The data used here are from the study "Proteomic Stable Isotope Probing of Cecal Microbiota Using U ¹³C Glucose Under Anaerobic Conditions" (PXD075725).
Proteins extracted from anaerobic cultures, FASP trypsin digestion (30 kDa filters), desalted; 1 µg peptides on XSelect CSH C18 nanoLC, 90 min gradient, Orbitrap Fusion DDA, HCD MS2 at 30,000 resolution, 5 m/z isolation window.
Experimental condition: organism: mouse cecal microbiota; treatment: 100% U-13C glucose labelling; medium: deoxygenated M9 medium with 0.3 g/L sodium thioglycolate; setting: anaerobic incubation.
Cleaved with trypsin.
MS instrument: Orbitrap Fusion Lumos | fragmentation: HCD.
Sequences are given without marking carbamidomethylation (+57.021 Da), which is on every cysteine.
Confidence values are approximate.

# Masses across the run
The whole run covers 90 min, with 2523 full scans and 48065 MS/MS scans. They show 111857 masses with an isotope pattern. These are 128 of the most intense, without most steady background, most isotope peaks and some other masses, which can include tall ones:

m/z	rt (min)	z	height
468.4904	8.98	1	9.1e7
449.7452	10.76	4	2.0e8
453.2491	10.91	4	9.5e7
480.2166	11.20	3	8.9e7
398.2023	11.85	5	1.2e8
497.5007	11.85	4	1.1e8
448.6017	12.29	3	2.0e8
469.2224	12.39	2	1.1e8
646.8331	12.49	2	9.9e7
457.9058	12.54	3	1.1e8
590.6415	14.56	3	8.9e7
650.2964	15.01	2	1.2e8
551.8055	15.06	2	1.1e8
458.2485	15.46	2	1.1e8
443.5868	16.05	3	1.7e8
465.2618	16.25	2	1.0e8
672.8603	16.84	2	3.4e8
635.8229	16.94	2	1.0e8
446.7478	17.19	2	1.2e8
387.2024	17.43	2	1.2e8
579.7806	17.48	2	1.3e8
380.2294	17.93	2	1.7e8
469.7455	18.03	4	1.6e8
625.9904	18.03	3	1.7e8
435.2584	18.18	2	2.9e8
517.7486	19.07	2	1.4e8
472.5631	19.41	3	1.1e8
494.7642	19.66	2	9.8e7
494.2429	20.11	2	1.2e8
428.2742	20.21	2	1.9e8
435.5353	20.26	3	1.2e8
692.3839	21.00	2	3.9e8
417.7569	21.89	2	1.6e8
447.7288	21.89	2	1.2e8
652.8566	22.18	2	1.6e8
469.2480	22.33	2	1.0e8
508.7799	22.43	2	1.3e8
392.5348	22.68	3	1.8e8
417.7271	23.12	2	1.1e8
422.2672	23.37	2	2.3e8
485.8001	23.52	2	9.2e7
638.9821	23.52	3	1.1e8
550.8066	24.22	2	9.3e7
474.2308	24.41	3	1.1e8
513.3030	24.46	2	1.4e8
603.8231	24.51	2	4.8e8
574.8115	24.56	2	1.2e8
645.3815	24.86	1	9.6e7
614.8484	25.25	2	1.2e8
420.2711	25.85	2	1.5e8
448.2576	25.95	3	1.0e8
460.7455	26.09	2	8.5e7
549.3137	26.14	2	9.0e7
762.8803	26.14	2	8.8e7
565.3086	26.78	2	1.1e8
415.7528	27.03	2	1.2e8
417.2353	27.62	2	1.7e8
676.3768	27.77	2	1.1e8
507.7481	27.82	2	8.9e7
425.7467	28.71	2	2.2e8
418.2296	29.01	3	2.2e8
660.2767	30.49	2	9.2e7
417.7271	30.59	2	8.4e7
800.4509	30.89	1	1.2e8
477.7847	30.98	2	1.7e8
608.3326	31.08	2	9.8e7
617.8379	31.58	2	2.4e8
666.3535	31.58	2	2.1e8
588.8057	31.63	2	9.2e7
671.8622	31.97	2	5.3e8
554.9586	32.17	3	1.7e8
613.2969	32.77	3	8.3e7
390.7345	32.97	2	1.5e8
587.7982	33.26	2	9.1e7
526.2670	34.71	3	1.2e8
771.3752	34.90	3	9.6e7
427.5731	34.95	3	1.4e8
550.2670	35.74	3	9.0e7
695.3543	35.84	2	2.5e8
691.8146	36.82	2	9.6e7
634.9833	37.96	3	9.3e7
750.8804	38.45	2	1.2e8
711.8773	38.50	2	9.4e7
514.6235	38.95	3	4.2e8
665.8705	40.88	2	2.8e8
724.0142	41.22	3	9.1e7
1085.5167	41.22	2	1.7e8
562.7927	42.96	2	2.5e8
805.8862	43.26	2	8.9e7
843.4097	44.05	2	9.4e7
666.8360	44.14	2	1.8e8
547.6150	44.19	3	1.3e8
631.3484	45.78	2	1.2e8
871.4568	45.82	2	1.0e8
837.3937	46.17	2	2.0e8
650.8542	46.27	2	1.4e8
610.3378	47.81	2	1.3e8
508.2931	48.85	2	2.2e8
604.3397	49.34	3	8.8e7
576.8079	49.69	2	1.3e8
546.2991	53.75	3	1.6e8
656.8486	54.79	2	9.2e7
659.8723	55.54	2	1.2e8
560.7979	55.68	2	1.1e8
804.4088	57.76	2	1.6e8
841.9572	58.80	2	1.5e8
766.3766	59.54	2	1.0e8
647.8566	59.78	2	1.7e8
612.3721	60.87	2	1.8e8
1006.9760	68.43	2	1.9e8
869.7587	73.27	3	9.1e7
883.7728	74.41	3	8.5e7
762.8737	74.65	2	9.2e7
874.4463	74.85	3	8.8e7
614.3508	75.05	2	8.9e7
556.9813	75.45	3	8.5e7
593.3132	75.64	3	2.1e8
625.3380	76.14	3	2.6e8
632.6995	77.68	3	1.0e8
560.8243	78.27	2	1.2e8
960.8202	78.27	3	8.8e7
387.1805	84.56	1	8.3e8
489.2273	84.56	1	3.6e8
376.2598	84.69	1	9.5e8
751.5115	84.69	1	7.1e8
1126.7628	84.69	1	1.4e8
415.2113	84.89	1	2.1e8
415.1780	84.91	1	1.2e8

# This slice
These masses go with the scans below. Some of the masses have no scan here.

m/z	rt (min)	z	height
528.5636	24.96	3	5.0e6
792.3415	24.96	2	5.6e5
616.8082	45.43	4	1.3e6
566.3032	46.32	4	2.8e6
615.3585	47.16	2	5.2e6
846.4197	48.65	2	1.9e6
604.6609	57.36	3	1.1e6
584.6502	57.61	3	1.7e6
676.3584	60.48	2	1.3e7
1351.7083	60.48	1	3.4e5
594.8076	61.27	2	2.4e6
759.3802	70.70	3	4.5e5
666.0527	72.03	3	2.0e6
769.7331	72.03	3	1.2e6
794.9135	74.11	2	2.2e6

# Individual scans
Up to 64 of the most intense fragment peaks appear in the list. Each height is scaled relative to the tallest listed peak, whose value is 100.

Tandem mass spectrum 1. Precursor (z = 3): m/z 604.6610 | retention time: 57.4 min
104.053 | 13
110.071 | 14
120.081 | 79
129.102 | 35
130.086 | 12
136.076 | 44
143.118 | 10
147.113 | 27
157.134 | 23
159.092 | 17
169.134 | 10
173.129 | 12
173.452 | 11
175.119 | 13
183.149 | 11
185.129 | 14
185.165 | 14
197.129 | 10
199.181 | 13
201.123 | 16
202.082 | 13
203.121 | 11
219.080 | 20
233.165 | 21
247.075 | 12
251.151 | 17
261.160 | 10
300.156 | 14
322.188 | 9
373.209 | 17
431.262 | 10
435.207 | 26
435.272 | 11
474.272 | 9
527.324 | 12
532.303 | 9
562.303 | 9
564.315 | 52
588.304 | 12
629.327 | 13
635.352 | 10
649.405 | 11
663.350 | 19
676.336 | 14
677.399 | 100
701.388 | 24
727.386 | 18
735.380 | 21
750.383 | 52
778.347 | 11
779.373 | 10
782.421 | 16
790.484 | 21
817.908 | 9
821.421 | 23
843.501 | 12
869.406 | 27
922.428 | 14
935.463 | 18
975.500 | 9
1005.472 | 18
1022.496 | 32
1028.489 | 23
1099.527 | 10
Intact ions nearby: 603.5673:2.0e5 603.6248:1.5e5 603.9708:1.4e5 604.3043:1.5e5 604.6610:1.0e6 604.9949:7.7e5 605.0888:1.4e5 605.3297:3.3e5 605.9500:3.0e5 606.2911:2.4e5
Candidates: {"HLALELISNASTMNGIK": "99%"}
Peaks accounted for: M immonium (104.053); H immonium (110.071); y1-H2O (129.102); y1-NH3 (130.086); y1 (147.113); b2 (251.151); b3 (322.188); y4 (431.262); b4 (435.272); y5 (562.303); b5 (564.315); a6 (649.405); y6 (663.350); b6 (677.399); y7 (750.383); b7 (790.484); y8 (821.421); y9 (935.463); y10-NH3 (1005.472); y10 (1022.496)

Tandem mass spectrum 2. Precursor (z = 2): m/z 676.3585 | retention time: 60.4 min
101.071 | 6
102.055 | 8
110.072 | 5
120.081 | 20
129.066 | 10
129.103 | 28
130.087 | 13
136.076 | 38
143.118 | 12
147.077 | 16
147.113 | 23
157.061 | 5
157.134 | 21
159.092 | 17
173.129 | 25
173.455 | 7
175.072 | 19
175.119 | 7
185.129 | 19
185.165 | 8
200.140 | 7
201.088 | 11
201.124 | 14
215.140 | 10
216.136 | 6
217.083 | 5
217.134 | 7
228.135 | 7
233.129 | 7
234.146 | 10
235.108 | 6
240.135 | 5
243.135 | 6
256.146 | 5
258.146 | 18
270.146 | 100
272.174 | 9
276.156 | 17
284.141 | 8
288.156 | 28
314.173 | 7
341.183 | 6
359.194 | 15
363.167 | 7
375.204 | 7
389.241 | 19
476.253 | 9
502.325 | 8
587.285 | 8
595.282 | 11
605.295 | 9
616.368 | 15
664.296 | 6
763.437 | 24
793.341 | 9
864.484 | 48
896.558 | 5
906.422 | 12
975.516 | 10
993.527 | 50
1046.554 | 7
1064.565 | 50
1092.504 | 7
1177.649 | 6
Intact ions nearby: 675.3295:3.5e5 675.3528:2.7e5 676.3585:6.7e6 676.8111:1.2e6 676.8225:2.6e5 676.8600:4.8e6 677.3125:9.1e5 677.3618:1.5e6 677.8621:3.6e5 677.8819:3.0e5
Candidates: {"SSLAETFNLIEK": "99%"}
Peaks accounted for: E immonium (102.055); F immonium (120.081); y1-H2O (129.103); y1-NH3 (130.087); a2 (147.077); y1 (147.113); b2-H2O (157.061); int LA-CO (157.134); int SL-CO (173.129); b2 (175.072); int LA (185.129); int NL-CO (200.140); int AE (201.088); int SL (201.124); int IE-CO (215.140); int NL (228.135); int IE (243.135); y2-H2O (258.146); b3-H2O (270.146); y2 (276.156); b3 (288.156); int LAE (314.173); b4-H2O (341.183); b4 (359.194); int TFN (363.167); int FNL (375.204); y3 (389.241); int TFNL (476.253); y4 (502.325); y5 (616.368); y6 (763.437); y7 (864.484); y8-H2O (975.516); y8 (993.527); y9-H2O (1046.554); y9 (1064.565); y10 (1177.649)
Likely also present: YPWIEWDESK, charge 2, m/z 676.81; its peaks: y2 (234.146); y5 (664.296); y6 (793.341); y7 (906.422); y8 (1092.504)

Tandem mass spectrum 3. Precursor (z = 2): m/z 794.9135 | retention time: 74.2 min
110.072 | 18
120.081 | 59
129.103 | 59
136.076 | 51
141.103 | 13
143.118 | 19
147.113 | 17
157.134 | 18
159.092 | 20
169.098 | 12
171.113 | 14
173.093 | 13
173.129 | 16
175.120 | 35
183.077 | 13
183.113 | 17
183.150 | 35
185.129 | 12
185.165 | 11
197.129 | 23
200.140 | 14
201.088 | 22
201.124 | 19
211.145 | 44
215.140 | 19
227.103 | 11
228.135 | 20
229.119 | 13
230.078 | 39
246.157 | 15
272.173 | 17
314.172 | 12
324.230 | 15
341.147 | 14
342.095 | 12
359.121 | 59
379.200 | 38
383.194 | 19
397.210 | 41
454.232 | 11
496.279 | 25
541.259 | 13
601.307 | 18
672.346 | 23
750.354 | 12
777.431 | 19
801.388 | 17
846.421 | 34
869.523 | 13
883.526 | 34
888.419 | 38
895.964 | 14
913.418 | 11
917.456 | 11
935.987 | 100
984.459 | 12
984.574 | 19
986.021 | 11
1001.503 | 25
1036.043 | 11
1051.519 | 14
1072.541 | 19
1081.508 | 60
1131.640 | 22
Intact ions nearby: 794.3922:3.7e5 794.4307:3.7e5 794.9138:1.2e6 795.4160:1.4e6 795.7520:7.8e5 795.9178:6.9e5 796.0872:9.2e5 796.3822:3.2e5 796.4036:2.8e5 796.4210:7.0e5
Candidates: {"DNEVFTPIDLINAK": "90%"}
Peaks accounted for: F immonium (120.081); y1-H2O (129.103); y1 (147.113); y2-H2O (200.140); y2-NH3 (201.124); b2 (230.078); b3-NH3 (342.095); b3 (359.121); y8 (883.526); y9 (984.574); y10 (1131.640)

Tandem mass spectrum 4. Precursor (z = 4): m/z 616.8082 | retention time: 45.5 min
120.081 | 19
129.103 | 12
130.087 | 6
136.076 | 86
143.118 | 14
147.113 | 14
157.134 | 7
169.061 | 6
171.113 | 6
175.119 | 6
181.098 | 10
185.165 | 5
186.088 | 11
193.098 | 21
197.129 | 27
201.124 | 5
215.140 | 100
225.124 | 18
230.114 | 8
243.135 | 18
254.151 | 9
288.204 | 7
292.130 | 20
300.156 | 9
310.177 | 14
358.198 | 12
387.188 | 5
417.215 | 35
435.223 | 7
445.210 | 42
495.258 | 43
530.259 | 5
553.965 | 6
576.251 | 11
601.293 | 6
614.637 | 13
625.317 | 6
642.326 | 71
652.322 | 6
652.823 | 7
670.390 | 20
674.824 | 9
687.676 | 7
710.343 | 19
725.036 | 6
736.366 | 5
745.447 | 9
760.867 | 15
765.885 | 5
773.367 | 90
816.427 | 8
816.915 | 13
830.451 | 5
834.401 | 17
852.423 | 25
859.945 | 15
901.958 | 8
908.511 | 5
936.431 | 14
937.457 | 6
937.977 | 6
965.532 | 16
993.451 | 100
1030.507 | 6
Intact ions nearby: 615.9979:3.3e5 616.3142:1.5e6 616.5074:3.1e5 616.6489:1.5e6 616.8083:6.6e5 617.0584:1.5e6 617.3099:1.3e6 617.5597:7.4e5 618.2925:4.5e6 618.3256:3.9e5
Candidates: no peptide assigned

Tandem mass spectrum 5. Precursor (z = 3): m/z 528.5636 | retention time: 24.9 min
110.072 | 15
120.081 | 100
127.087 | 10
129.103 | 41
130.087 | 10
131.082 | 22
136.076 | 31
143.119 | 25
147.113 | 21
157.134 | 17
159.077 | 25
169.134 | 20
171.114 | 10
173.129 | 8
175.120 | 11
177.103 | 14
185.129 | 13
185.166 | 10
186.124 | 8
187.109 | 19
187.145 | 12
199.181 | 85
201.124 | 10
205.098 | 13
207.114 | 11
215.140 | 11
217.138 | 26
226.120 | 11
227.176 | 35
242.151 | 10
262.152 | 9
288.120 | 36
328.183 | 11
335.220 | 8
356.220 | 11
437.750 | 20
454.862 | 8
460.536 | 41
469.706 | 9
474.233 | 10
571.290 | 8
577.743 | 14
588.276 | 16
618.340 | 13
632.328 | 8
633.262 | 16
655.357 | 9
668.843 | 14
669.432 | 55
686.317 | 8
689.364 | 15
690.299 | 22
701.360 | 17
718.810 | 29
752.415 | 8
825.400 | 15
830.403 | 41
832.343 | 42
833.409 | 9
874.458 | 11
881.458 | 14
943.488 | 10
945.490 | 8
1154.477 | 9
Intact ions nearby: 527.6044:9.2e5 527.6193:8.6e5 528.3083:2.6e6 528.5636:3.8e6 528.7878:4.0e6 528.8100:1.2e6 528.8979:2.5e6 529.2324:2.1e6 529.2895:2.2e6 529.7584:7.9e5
Candidates: {"FGPQTDDHDYNFK": "99%"}
Peaks accounted for: H immonium (110.072); F immonium (120.081); y1-H2O (129.103); y1-NH3 (130.087); Y immonium (136.076); y1 (147.113); a2 (177.103); b2 (205.098); y11^3 (460.536); y7^2 (469.706); y4 (571.290); y9^2 (577.743); y10-NH3^2 (633.262); y5 (686.317); y11^2 (690.299); y12^2 (718.810); y9 (1154.477)

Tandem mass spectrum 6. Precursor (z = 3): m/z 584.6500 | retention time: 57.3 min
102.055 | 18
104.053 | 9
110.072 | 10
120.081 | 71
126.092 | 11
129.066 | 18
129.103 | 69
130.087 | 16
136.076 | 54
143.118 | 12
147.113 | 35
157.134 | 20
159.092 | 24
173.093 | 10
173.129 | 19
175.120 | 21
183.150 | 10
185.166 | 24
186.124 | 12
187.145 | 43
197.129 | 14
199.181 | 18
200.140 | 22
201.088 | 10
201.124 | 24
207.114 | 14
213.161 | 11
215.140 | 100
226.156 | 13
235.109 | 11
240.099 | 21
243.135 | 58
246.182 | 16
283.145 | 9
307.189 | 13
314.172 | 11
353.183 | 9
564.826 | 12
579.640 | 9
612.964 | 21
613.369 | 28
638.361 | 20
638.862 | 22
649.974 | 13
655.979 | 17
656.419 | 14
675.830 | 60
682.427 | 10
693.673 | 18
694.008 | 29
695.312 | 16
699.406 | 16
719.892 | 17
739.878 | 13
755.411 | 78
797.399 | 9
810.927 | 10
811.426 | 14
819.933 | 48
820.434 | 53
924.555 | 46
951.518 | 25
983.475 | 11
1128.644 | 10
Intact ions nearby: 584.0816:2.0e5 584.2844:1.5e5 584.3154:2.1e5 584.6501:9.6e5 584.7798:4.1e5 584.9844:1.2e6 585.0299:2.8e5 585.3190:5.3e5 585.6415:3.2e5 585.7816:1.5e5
Candidates: {"IEAYFGFPKPNELVK": "99%"}
Peaks accounted for: E immonium (102.055); F immonium (120.081); y1-H2O (129.103); y1-NH3 (130.087); Y immonium (136.076); y1 (147.113); int EA-CO (173.093); int LV-CO (185.166); int EA (201.088); int AY-CO (207.114); int LV (213.161); a2 (215.140); int PK (226.156); int AY (235.109); b2 (243.135); y2 (246.182); b3 (314.172); y10^2 (564.826); y11^2 (638.361); y11^2 isotope (638.862); y6 (699.406); y12^2 (719.892); y13^2 (755.411); y14-H2O^2 (810.927); y14-NH3^2 (811.426); y14^2 (819.933); y14^2 isotope (820.434); y8 (924.555); y10 (1128.644)

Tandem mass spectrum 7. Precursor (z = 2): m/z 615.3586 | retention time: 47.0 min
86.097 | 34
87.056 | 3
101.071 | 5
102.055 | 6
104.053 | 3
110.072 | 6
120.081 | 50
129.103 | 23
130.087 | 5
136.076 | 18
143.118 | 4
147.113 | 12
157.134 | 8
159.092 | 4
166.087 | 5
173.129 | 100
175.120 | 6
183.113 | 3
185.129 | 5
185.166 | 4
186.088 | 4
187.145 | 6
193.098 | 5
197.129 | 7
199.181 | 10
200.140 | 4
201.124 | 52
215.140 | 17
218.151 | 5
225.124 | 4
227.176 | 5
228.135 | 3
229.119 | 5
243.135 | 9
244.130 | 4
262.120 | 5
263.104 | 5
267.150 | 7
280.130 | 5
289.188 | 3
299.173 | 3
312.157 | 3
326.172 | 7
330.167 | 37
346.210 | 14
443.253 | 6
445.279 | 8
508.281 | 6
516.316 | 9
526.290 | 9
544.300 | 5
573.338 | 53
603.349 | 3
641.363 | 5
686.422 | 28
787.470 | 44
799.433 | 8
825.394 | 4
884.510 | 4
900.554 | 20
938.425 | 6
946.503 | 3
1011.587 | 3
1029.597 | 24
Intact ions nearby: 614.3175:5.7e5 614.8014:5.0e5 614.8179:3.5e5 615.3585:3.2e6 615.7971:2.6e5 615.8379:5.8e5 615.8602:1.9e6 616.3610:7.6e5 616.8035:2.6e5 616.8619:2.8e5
Candidates: {"SIELTLGAVGAAK": "99%"}
Peaks accounted for: L/I immonium (86.097); E immonium (102.055); y1-H2O (129.103); y1-NH3 (130.087); y1 (147.113); a2 (173.129); b2-H2O (183.113); int LT-CO (187.145); int LT-H2O (197.129); y2-H2O (200.140); b2 (201.124); int LT (215.140); y2 (218.151); int IE-H2O (225.124); int GAV (228.135); int IE (243.135); y3 (289.188); int AVGA (299.173); b3-H2O (312.157); b3 (330.167); y4 (346.210); b4 (443.253); y5 (445.279); y6 (516.316); b5-H2O (526.290); b5 (544.300); y7 (573.338); y8 (686.422); y9 (787.470); b9 (884.510); y10 (900.554); y11-H2O (1011.587); y11 (1029.597)

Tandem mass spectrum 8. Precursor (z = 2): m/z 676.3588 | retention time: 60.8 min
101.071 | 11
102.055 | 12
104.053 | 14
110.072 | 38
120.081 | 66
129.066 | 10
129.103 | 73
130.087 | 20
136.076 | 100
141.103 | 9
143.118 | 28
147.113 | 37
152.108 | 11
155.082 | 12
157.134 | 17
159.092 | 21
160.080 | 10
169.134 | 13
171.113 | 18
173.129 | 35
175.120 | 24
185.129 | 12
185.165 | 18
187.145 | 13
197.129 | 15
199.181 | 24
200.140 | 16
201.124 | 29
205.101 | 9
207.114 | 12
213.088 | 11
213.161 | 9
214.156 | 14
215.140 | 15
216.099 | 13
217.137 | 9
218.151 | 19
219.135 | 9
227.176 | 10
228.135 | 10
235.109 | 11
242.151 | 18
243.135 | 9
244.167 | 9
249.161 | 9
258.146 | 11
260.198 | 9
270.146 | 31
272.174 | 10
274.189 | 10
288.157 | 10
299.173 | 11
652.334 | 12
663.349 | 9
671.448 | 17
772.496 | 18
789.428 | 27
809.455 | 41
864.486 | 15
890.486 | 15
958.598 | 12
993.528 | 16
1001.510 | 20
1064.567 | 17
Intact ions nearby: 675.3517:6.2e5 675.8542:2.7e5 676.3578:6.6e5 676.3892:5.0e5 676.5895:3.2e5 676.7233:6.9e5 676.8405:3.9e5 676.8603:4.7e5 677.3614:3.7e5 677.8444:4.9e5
Same precursor as scan 2 and at about the same time. The peaks in common include that scan's b3, y1, y7, y8 and y9.
Candidates: {"SSLAETFNLIEK": "90%"}
Peaks accounted for: E immonium (102.055); F immonium (120.081); y1-H2O (129.103); y1-NH3 (130.087); y1 (147.113); y2-H2O (258.146); b3-H2O (270.146); b3 (288.157); y7 (864.486); y8 (993.528); y9 (1064.567)

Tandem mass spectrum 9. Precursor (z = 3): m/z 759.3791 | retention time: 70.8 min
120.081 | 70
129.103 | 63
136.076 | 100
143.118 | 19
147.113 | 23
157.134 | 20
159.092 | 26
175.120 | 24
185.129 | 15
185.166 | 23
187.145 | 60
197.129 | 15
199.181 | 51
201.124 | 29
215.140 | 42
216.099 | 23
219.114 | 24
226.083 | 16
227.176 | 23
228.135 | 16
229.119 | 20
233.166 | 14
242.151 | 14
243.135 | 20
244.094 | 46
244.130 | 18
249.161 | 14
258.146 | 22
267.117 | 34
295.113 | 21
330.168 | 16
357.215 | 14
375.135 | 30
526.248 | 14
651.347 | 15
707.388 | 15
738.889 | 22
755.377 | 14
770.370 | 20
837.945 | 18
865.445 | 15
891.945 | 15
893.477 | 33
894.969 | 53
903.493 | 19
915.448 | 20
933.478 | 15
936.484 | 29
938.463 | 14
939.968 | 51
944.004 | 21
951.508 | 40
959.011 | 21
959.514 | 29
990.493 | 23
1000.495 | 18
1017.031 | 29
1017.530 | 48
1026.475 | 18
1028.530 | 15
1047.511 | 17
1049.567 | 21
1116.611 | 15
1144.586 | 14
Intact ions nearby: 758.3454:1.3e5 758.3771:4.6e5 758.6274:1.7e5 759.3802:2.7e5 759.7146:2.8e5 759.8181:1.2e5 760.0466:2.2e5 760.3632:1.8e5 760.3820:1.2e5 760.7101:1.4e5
Candidates: {"NEMLNNFLRPGLQDLCVSR": "99%"}
Peaks accounted for: F immonium (120.081); y1 (175.120); a2 (216.099); b2-H2O (226.083); b2 (244.094); b3 (375.135); y12^2 (707.388); y14^2 (837.945); y15^2 (894.969); y16^2 (951.508); y17^2 (1017.031); y17^2 isotope (1017.530); y10 (1144.586)

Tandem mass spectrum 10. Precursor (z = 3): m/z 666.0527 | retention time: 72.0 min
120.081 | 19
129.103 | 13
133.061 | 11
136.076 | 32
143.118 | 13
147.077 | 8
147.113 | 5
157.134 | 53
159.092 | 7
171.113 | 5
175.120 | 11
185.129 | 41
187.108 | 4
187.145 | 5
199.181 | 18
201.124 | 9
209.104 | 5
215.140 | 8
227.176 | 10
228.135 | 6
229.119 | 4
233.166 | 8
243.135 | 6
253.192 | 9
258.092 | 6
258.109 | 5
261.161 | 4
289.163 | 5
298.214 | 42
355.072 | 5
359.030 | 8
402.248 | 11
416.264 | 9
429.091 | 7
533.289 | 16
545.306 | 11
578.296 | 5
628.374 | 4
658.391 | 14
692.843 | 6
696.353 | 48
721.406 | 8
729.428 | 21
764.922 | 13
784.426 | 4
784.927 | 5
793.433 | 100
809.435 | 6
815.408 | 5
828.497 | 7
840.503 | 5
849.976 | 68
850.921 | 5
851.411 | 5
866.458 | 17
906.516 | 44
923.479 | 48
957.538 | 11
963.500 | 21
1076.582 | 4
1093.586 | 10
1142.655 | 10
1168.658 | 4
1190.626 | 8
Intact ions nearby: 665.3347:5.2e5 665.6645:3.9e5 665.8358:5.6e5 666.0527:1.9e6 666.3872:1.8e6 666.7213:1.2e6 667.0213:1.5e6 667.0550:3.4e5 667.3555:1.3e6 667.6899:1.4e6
Candidates: {"ALLLGSGELGKEVALELQR": "99%"}
Peaks accounted for: int LG-CO (143.118); a2 (157.134); int LG (171.113); y1 (175.120); b2 (185.129); int LL-CO (199.181); int EV-CO (201.124); int EL-CO (215.140); int LL (227.176); int EV (229.119); int EL (243.135); b3 (298.214); y3 (416.264); y4 (545.306); y11^2 (628.374); y5 (658.391); y13^2 (721.406); y6 (729.428); y14^2 (764.922); y15-H2O^2 (784.426); y15-NH3^2 (784.927); y15^2 (793.433); y7 (828.497); y16^2 (849.976); y17^2 (906.516); y8 (957.538); y10 (1142.655); b12 (1168.658)
Likely also present: MKQEYLLGIGGIYMLNR, charge 3, m/z 667.02; its peaks: y2 (289.163); y3 (402.248); y4 (533.289); y5 (696.353); y6 (809.435); y7 (866.458); y8 (923.479); b8 (963.500); b9 (1076.582); y10 (1093.586); b11 (1190.626)

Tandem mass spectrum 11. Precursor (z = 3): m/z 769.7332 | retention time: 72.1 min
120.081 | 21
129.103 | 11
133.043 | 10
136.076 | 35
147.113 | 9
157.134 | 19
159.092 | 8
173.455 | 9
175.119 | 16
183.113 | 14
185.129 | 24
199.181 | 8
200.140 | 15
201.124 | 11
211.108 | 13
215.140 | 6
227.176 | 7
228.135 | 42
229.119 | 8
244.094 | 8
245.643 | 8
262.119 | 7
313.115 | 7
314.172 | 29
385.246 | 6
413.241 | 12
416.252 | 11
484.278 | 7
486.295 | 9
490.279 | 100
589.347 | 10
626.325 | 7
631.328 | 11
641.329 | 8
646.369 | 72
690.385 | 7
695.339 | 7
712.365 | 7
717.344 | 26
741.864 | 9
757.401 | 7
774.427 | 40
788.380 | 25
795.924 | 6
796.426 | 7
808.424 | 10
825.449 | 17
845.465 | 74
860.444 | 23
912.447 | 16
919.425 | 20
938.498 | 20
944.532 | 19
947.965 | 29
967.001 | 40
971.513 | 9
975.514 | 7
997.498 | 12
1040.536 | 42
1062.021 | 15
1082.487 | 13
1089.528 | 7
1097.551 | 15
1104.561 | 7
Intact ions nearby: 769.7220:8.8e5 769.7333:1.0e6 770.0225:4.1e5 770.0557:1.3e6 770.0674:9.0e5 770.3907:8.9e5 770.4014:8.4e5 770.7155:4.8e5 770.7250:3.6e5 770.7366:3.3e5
Candidates: {"LNFGGVEETVITREEFPLEK": "90%"}
Peaks accounted for: F immonium (120.081); y1-H2O (129.103); y1 (147.113); a2 (200.140); b2-NH3 (211.108); b2 (228.135); int FGG (262.119); y4 (486.295); y13^2 (795.924); y13^2 isotope (796.426); y14^2 (860.444); y16^2 (938.498); y17^2 (967.001); y18^2 (1040.536); y19^2 (1097.551)

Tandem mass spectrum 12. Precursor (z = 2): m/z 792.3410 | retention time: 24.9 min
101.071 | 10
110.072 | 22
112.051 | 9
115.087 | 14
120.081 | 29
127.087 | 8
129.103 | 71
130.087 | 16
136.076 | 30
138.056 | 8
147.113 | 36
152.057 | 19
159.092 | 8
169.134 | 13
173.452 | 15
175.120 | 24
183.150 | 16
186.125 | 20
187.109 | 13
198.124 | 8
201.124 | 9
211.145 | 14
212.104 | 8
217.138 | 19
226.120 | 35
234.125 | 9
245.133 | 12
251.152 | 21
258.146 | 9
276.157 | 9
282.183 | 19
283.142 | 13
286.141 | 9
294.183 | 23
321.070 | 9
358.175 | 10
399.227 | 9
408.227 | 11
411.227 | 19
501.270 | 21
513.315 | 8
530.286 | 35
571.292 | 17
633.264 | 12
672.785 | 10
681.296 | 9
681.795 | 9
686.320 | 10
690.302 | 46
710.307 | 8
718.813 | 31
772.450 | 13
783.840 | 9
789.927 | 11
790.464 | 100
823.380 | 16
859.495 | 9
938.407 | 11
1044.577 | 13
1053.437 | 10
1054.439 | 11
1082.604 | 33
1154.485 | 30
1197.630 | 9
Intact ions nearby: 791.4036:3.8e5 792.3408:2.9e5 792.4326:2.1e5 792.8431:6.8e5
The same neutral mass as scan 5, in a different charge state and at about the same time. Shared peaks include scan 5's y1, y4, y5, y9, y11^2 and y12^2.
Candidates: {"FGPQTDDHDYNFK": "99%"}
Peaks accounted for: Q immonium (101.071); H immonium (110.072); F immonium (120.081); y1-H2O (129.103); y1-NH3 (130.087); Y immonium (136.076); y1 (147.113); int GPQ (283.142); y2 (294.183); y3 (408.227); y4 (571.292); y10-NH3^2 (633.264); y11-H2O^2 (681.296); y11-NH3^2 (681.795); y5 (686.320); y11^2 (690.302); y12^2 (718.813); p-NH3^2 (783.840); y6 (823.380); y7 (938.407); y8 (1053.437); y8 isotope (1054.439); y9 (1154.485)

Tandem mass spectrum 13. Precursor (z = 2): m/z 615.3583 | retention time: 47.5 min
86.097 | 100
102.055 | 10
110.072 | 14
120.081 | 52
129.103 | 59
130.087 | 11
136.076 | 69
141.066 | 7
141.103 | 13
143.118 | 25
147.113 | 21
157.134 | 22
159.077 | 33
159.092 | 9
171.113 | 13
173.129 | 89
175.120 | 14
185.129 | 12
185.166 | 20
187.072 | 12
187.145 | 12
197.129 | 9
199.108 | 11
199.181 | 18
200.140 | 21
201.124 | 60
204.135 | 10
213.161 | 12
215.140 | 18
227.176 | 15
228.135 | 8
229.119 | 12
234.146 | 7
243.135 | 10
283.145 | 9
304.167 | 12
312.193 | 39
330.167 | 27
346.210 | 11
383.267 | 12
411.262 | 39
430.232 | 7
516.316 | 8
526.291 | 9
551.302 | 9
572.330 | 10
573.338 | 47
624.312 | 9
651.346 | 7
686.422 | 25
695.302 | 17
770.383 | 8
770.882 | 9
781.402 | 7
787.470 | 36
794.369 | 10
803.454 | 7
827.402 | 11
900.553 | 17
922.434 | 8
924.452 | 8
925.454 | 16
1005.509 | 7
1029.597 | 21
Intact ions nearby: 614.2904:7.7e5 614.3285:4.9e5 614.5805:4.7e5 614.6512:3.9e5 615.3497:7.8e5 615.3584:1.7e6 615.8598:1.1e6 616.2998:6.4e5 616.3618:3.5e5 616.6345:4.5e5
Same precursor as scan 7 and at about the same time. Shared peaks include that scan's y1, y4, y6, y7, y8, y9, y10 and y11.
Candidates: {"SIELTLGAVGAAK": "99%"}
Peaks accounted for: L/I immonium (86.097); E immonium (102.055); y1-H2O (129.103); y1-NH3 (130.087); y1 (147.113); a2 (173.129); y2-H2O (200.140); b2 (201.124); int GAV (228.135); b3 (330.167); y4 (346.210); y6 (516.316); b5-H2O (526.291); y7 (573.338); y8 (686.422); y9 (787.470); y10 (900.553); y11 (1029.597)

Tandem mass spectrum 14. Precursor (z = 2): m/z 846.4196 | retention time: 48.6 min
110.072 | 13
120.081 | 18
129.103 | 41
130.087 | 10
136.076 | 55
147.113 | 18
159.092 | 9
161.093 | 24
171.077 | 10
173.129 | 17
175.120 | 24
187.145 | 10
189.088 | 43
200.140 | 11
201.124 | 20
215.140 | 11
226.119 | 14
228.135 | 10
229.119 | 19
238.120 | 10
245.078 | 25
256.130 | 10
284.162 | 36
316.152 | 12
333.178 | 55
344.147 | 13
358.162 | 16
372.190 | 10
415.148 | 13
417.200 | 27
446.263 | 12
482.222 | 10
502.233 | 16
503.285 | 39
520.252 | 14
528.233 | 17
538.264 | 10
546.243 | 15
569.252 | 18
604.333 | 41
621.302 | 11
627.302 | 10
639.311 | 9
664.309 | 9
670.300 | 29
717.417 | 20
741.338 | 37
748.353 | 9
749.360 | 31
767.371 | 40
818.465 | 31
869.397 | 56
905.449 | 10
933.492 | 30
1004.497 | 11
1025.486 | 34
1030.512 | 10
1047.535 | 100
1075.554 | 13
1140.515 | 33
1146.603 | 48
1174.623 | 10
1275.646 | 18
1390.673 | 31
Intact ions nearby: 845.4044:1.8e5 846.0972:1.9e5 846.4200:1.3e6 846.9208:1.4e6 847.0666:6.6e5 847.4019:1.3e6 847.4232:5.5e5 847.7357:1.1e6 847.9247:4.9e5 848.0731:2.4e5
Candidates: {"TSIDEVNDTLTGLGEK": "99%"}
Peaks accounted for: y1-H2O (129.103); y1-NH3 (130.087); y1 (147.113); a2 (161.093); b2-H2O (171.077); int SI-CO (173.129); int TL-CO (187.145); b2 (189.088); int SI (201.124); int TL (215.140); int GLG (228.135); int ID (229.119); int DE (245.078); b3-H2O (284.162); y3-NH3 (316.152); y3 (333.178); int DEV (344.147); int IDE (358.162); b4 (417.200); y4 (446.263); y5 (503.285); b5-H2O (528.233); b5 (546.243); y6 (604.333); b6-H2O (627.302); y7 (717.417); b7-H2O (741.338); y8 (818.465); y9 (933.492); y10-NH3 (1030.512); y10 (1047.535); y11 (1146.603); y12 (1275.646); y13 (1390.673)

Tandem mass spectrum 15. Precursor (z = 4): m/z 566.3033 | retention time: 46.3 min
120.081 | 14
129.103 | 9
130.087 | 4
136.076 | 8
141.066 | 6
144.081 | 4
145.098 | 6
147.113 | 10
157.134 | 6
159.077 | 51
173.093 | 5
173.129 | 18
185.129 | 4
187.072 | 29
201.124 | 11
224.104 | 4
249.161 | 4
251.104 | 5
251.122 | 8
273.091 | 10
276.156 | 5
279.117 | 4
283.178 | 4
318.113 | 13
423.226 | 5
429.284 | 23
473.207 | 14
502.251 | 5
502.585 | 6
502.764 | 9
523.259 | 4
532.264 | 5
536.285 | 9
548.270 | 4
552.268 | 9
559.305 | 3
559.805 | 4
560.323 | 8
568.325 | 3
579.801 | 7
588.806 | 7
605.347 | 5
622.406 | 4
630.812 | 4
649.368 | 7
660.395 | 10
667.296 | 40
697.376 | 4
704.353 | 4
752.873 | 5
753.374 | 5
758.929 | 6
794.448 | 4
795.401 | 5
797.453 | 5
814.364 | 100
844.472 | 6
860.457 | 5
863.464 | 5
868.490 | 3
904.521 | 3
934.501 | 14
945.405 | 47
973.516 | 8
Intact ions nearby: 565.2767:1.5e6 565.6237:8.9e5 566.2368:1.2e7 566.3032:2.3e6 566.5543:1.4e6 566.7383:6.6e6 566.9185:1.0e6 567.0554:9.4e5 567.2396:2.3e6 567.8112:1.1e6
Candidates: {"ATPKDHGLENLIEGNLMPGKK": "90%"}
Peaks accounted for: y1-H2O (129.103); y1-NH3 (130.087); a2 (145.098); y1 (147.113); b2 (173.093); y4 (429.284); b10-H2O^2 (523.259); b10^2 (532.264); y5 (560.323); b11-H2O^2 (579.801); b11^2 (588.806); y19^3 (697.376); b15^2 (795.401); y8 (844.472); y9 (973.516)

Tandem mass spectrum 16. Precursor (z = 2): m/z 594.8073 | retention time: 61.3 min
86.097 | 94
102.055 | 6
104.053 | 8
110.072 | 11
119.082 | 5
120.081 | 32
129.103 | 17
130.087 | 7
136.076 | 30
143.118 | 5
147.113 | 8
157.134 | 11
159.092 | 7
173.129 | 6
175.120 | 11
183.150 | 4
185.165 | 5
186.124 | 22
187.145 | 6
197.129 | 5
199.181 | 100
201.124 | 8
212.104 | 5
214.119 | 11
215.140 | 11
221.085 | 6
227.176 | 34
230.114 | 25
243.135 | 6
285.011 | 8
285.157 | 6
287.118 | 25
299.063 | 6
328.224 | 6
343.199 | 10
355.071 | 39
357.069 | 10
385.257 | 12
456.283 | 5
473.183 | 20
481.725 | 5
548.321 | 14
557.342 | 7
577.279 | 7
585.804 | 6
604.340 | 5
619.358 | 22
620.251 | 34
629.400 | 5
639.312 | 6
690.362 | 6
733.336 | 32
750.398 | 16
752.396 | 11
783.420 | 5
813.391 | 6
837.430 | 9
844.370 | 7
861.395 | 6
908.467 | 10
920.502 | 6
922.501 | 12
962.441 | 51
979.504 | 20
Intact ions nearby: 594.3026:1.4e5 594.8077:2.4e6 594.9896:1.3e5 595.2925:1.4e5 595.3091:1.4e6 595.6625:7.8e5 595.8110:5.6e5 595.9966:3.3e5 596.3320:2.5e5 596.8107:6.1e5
Candidates: {"LITQLFGEHM": "99%"}
Peaks accounted for: L/I immonium (86.097); E immonium (102.055); M immonium (104.053); H immonium (110.072); F immonium (120.081); int IT-CO (187.145); int IT-H2O (197.129); a2 (199.181); int TQ-H2O (212.104); int IT (215.140); b2 (227.176); int TQ (230.114); y2 (287.118); b3 (328.224); int ITQ (343.199); b4 (456.283); y4 (473.183); y8^2 (481.725); p-H2O^2 (585.804); y5 (620.251); y6 (733.336); y7-NH3 (844.370); y7 (861.395); y8 (962.441)

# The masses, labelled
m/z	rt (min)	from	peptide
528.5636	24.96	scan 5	FGPQTDDHDYNFK
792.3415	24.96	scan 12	FGPQTDDHDYNFK
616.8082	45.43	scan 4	unknown
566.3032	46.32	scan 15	ATPKDHGLENLIEGNLMPGKK
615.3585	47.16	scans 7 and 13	SIELTLGAVGAAK
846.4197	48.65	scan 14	TSIDEVNDTLTGLGEK
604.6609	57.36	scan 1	HLALELISNASTMNGIK
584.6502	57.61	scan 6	IEAYFGFPKPNELVK
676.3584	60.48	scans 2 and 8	SSLAETFNLIEK
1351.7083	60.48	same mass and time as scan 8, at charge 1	SSLAETFNLIEK
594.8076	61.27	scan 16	LITQLFGEHM
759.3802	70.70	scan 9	NEMLNNFLRPGLQDLCVSR
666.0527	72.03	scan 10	ALLLGSGELGKEVALELQR
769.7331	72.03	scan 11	LNFGGVEETVITREEFPLEK
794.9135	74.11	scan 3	DNEVFTPIDLINAK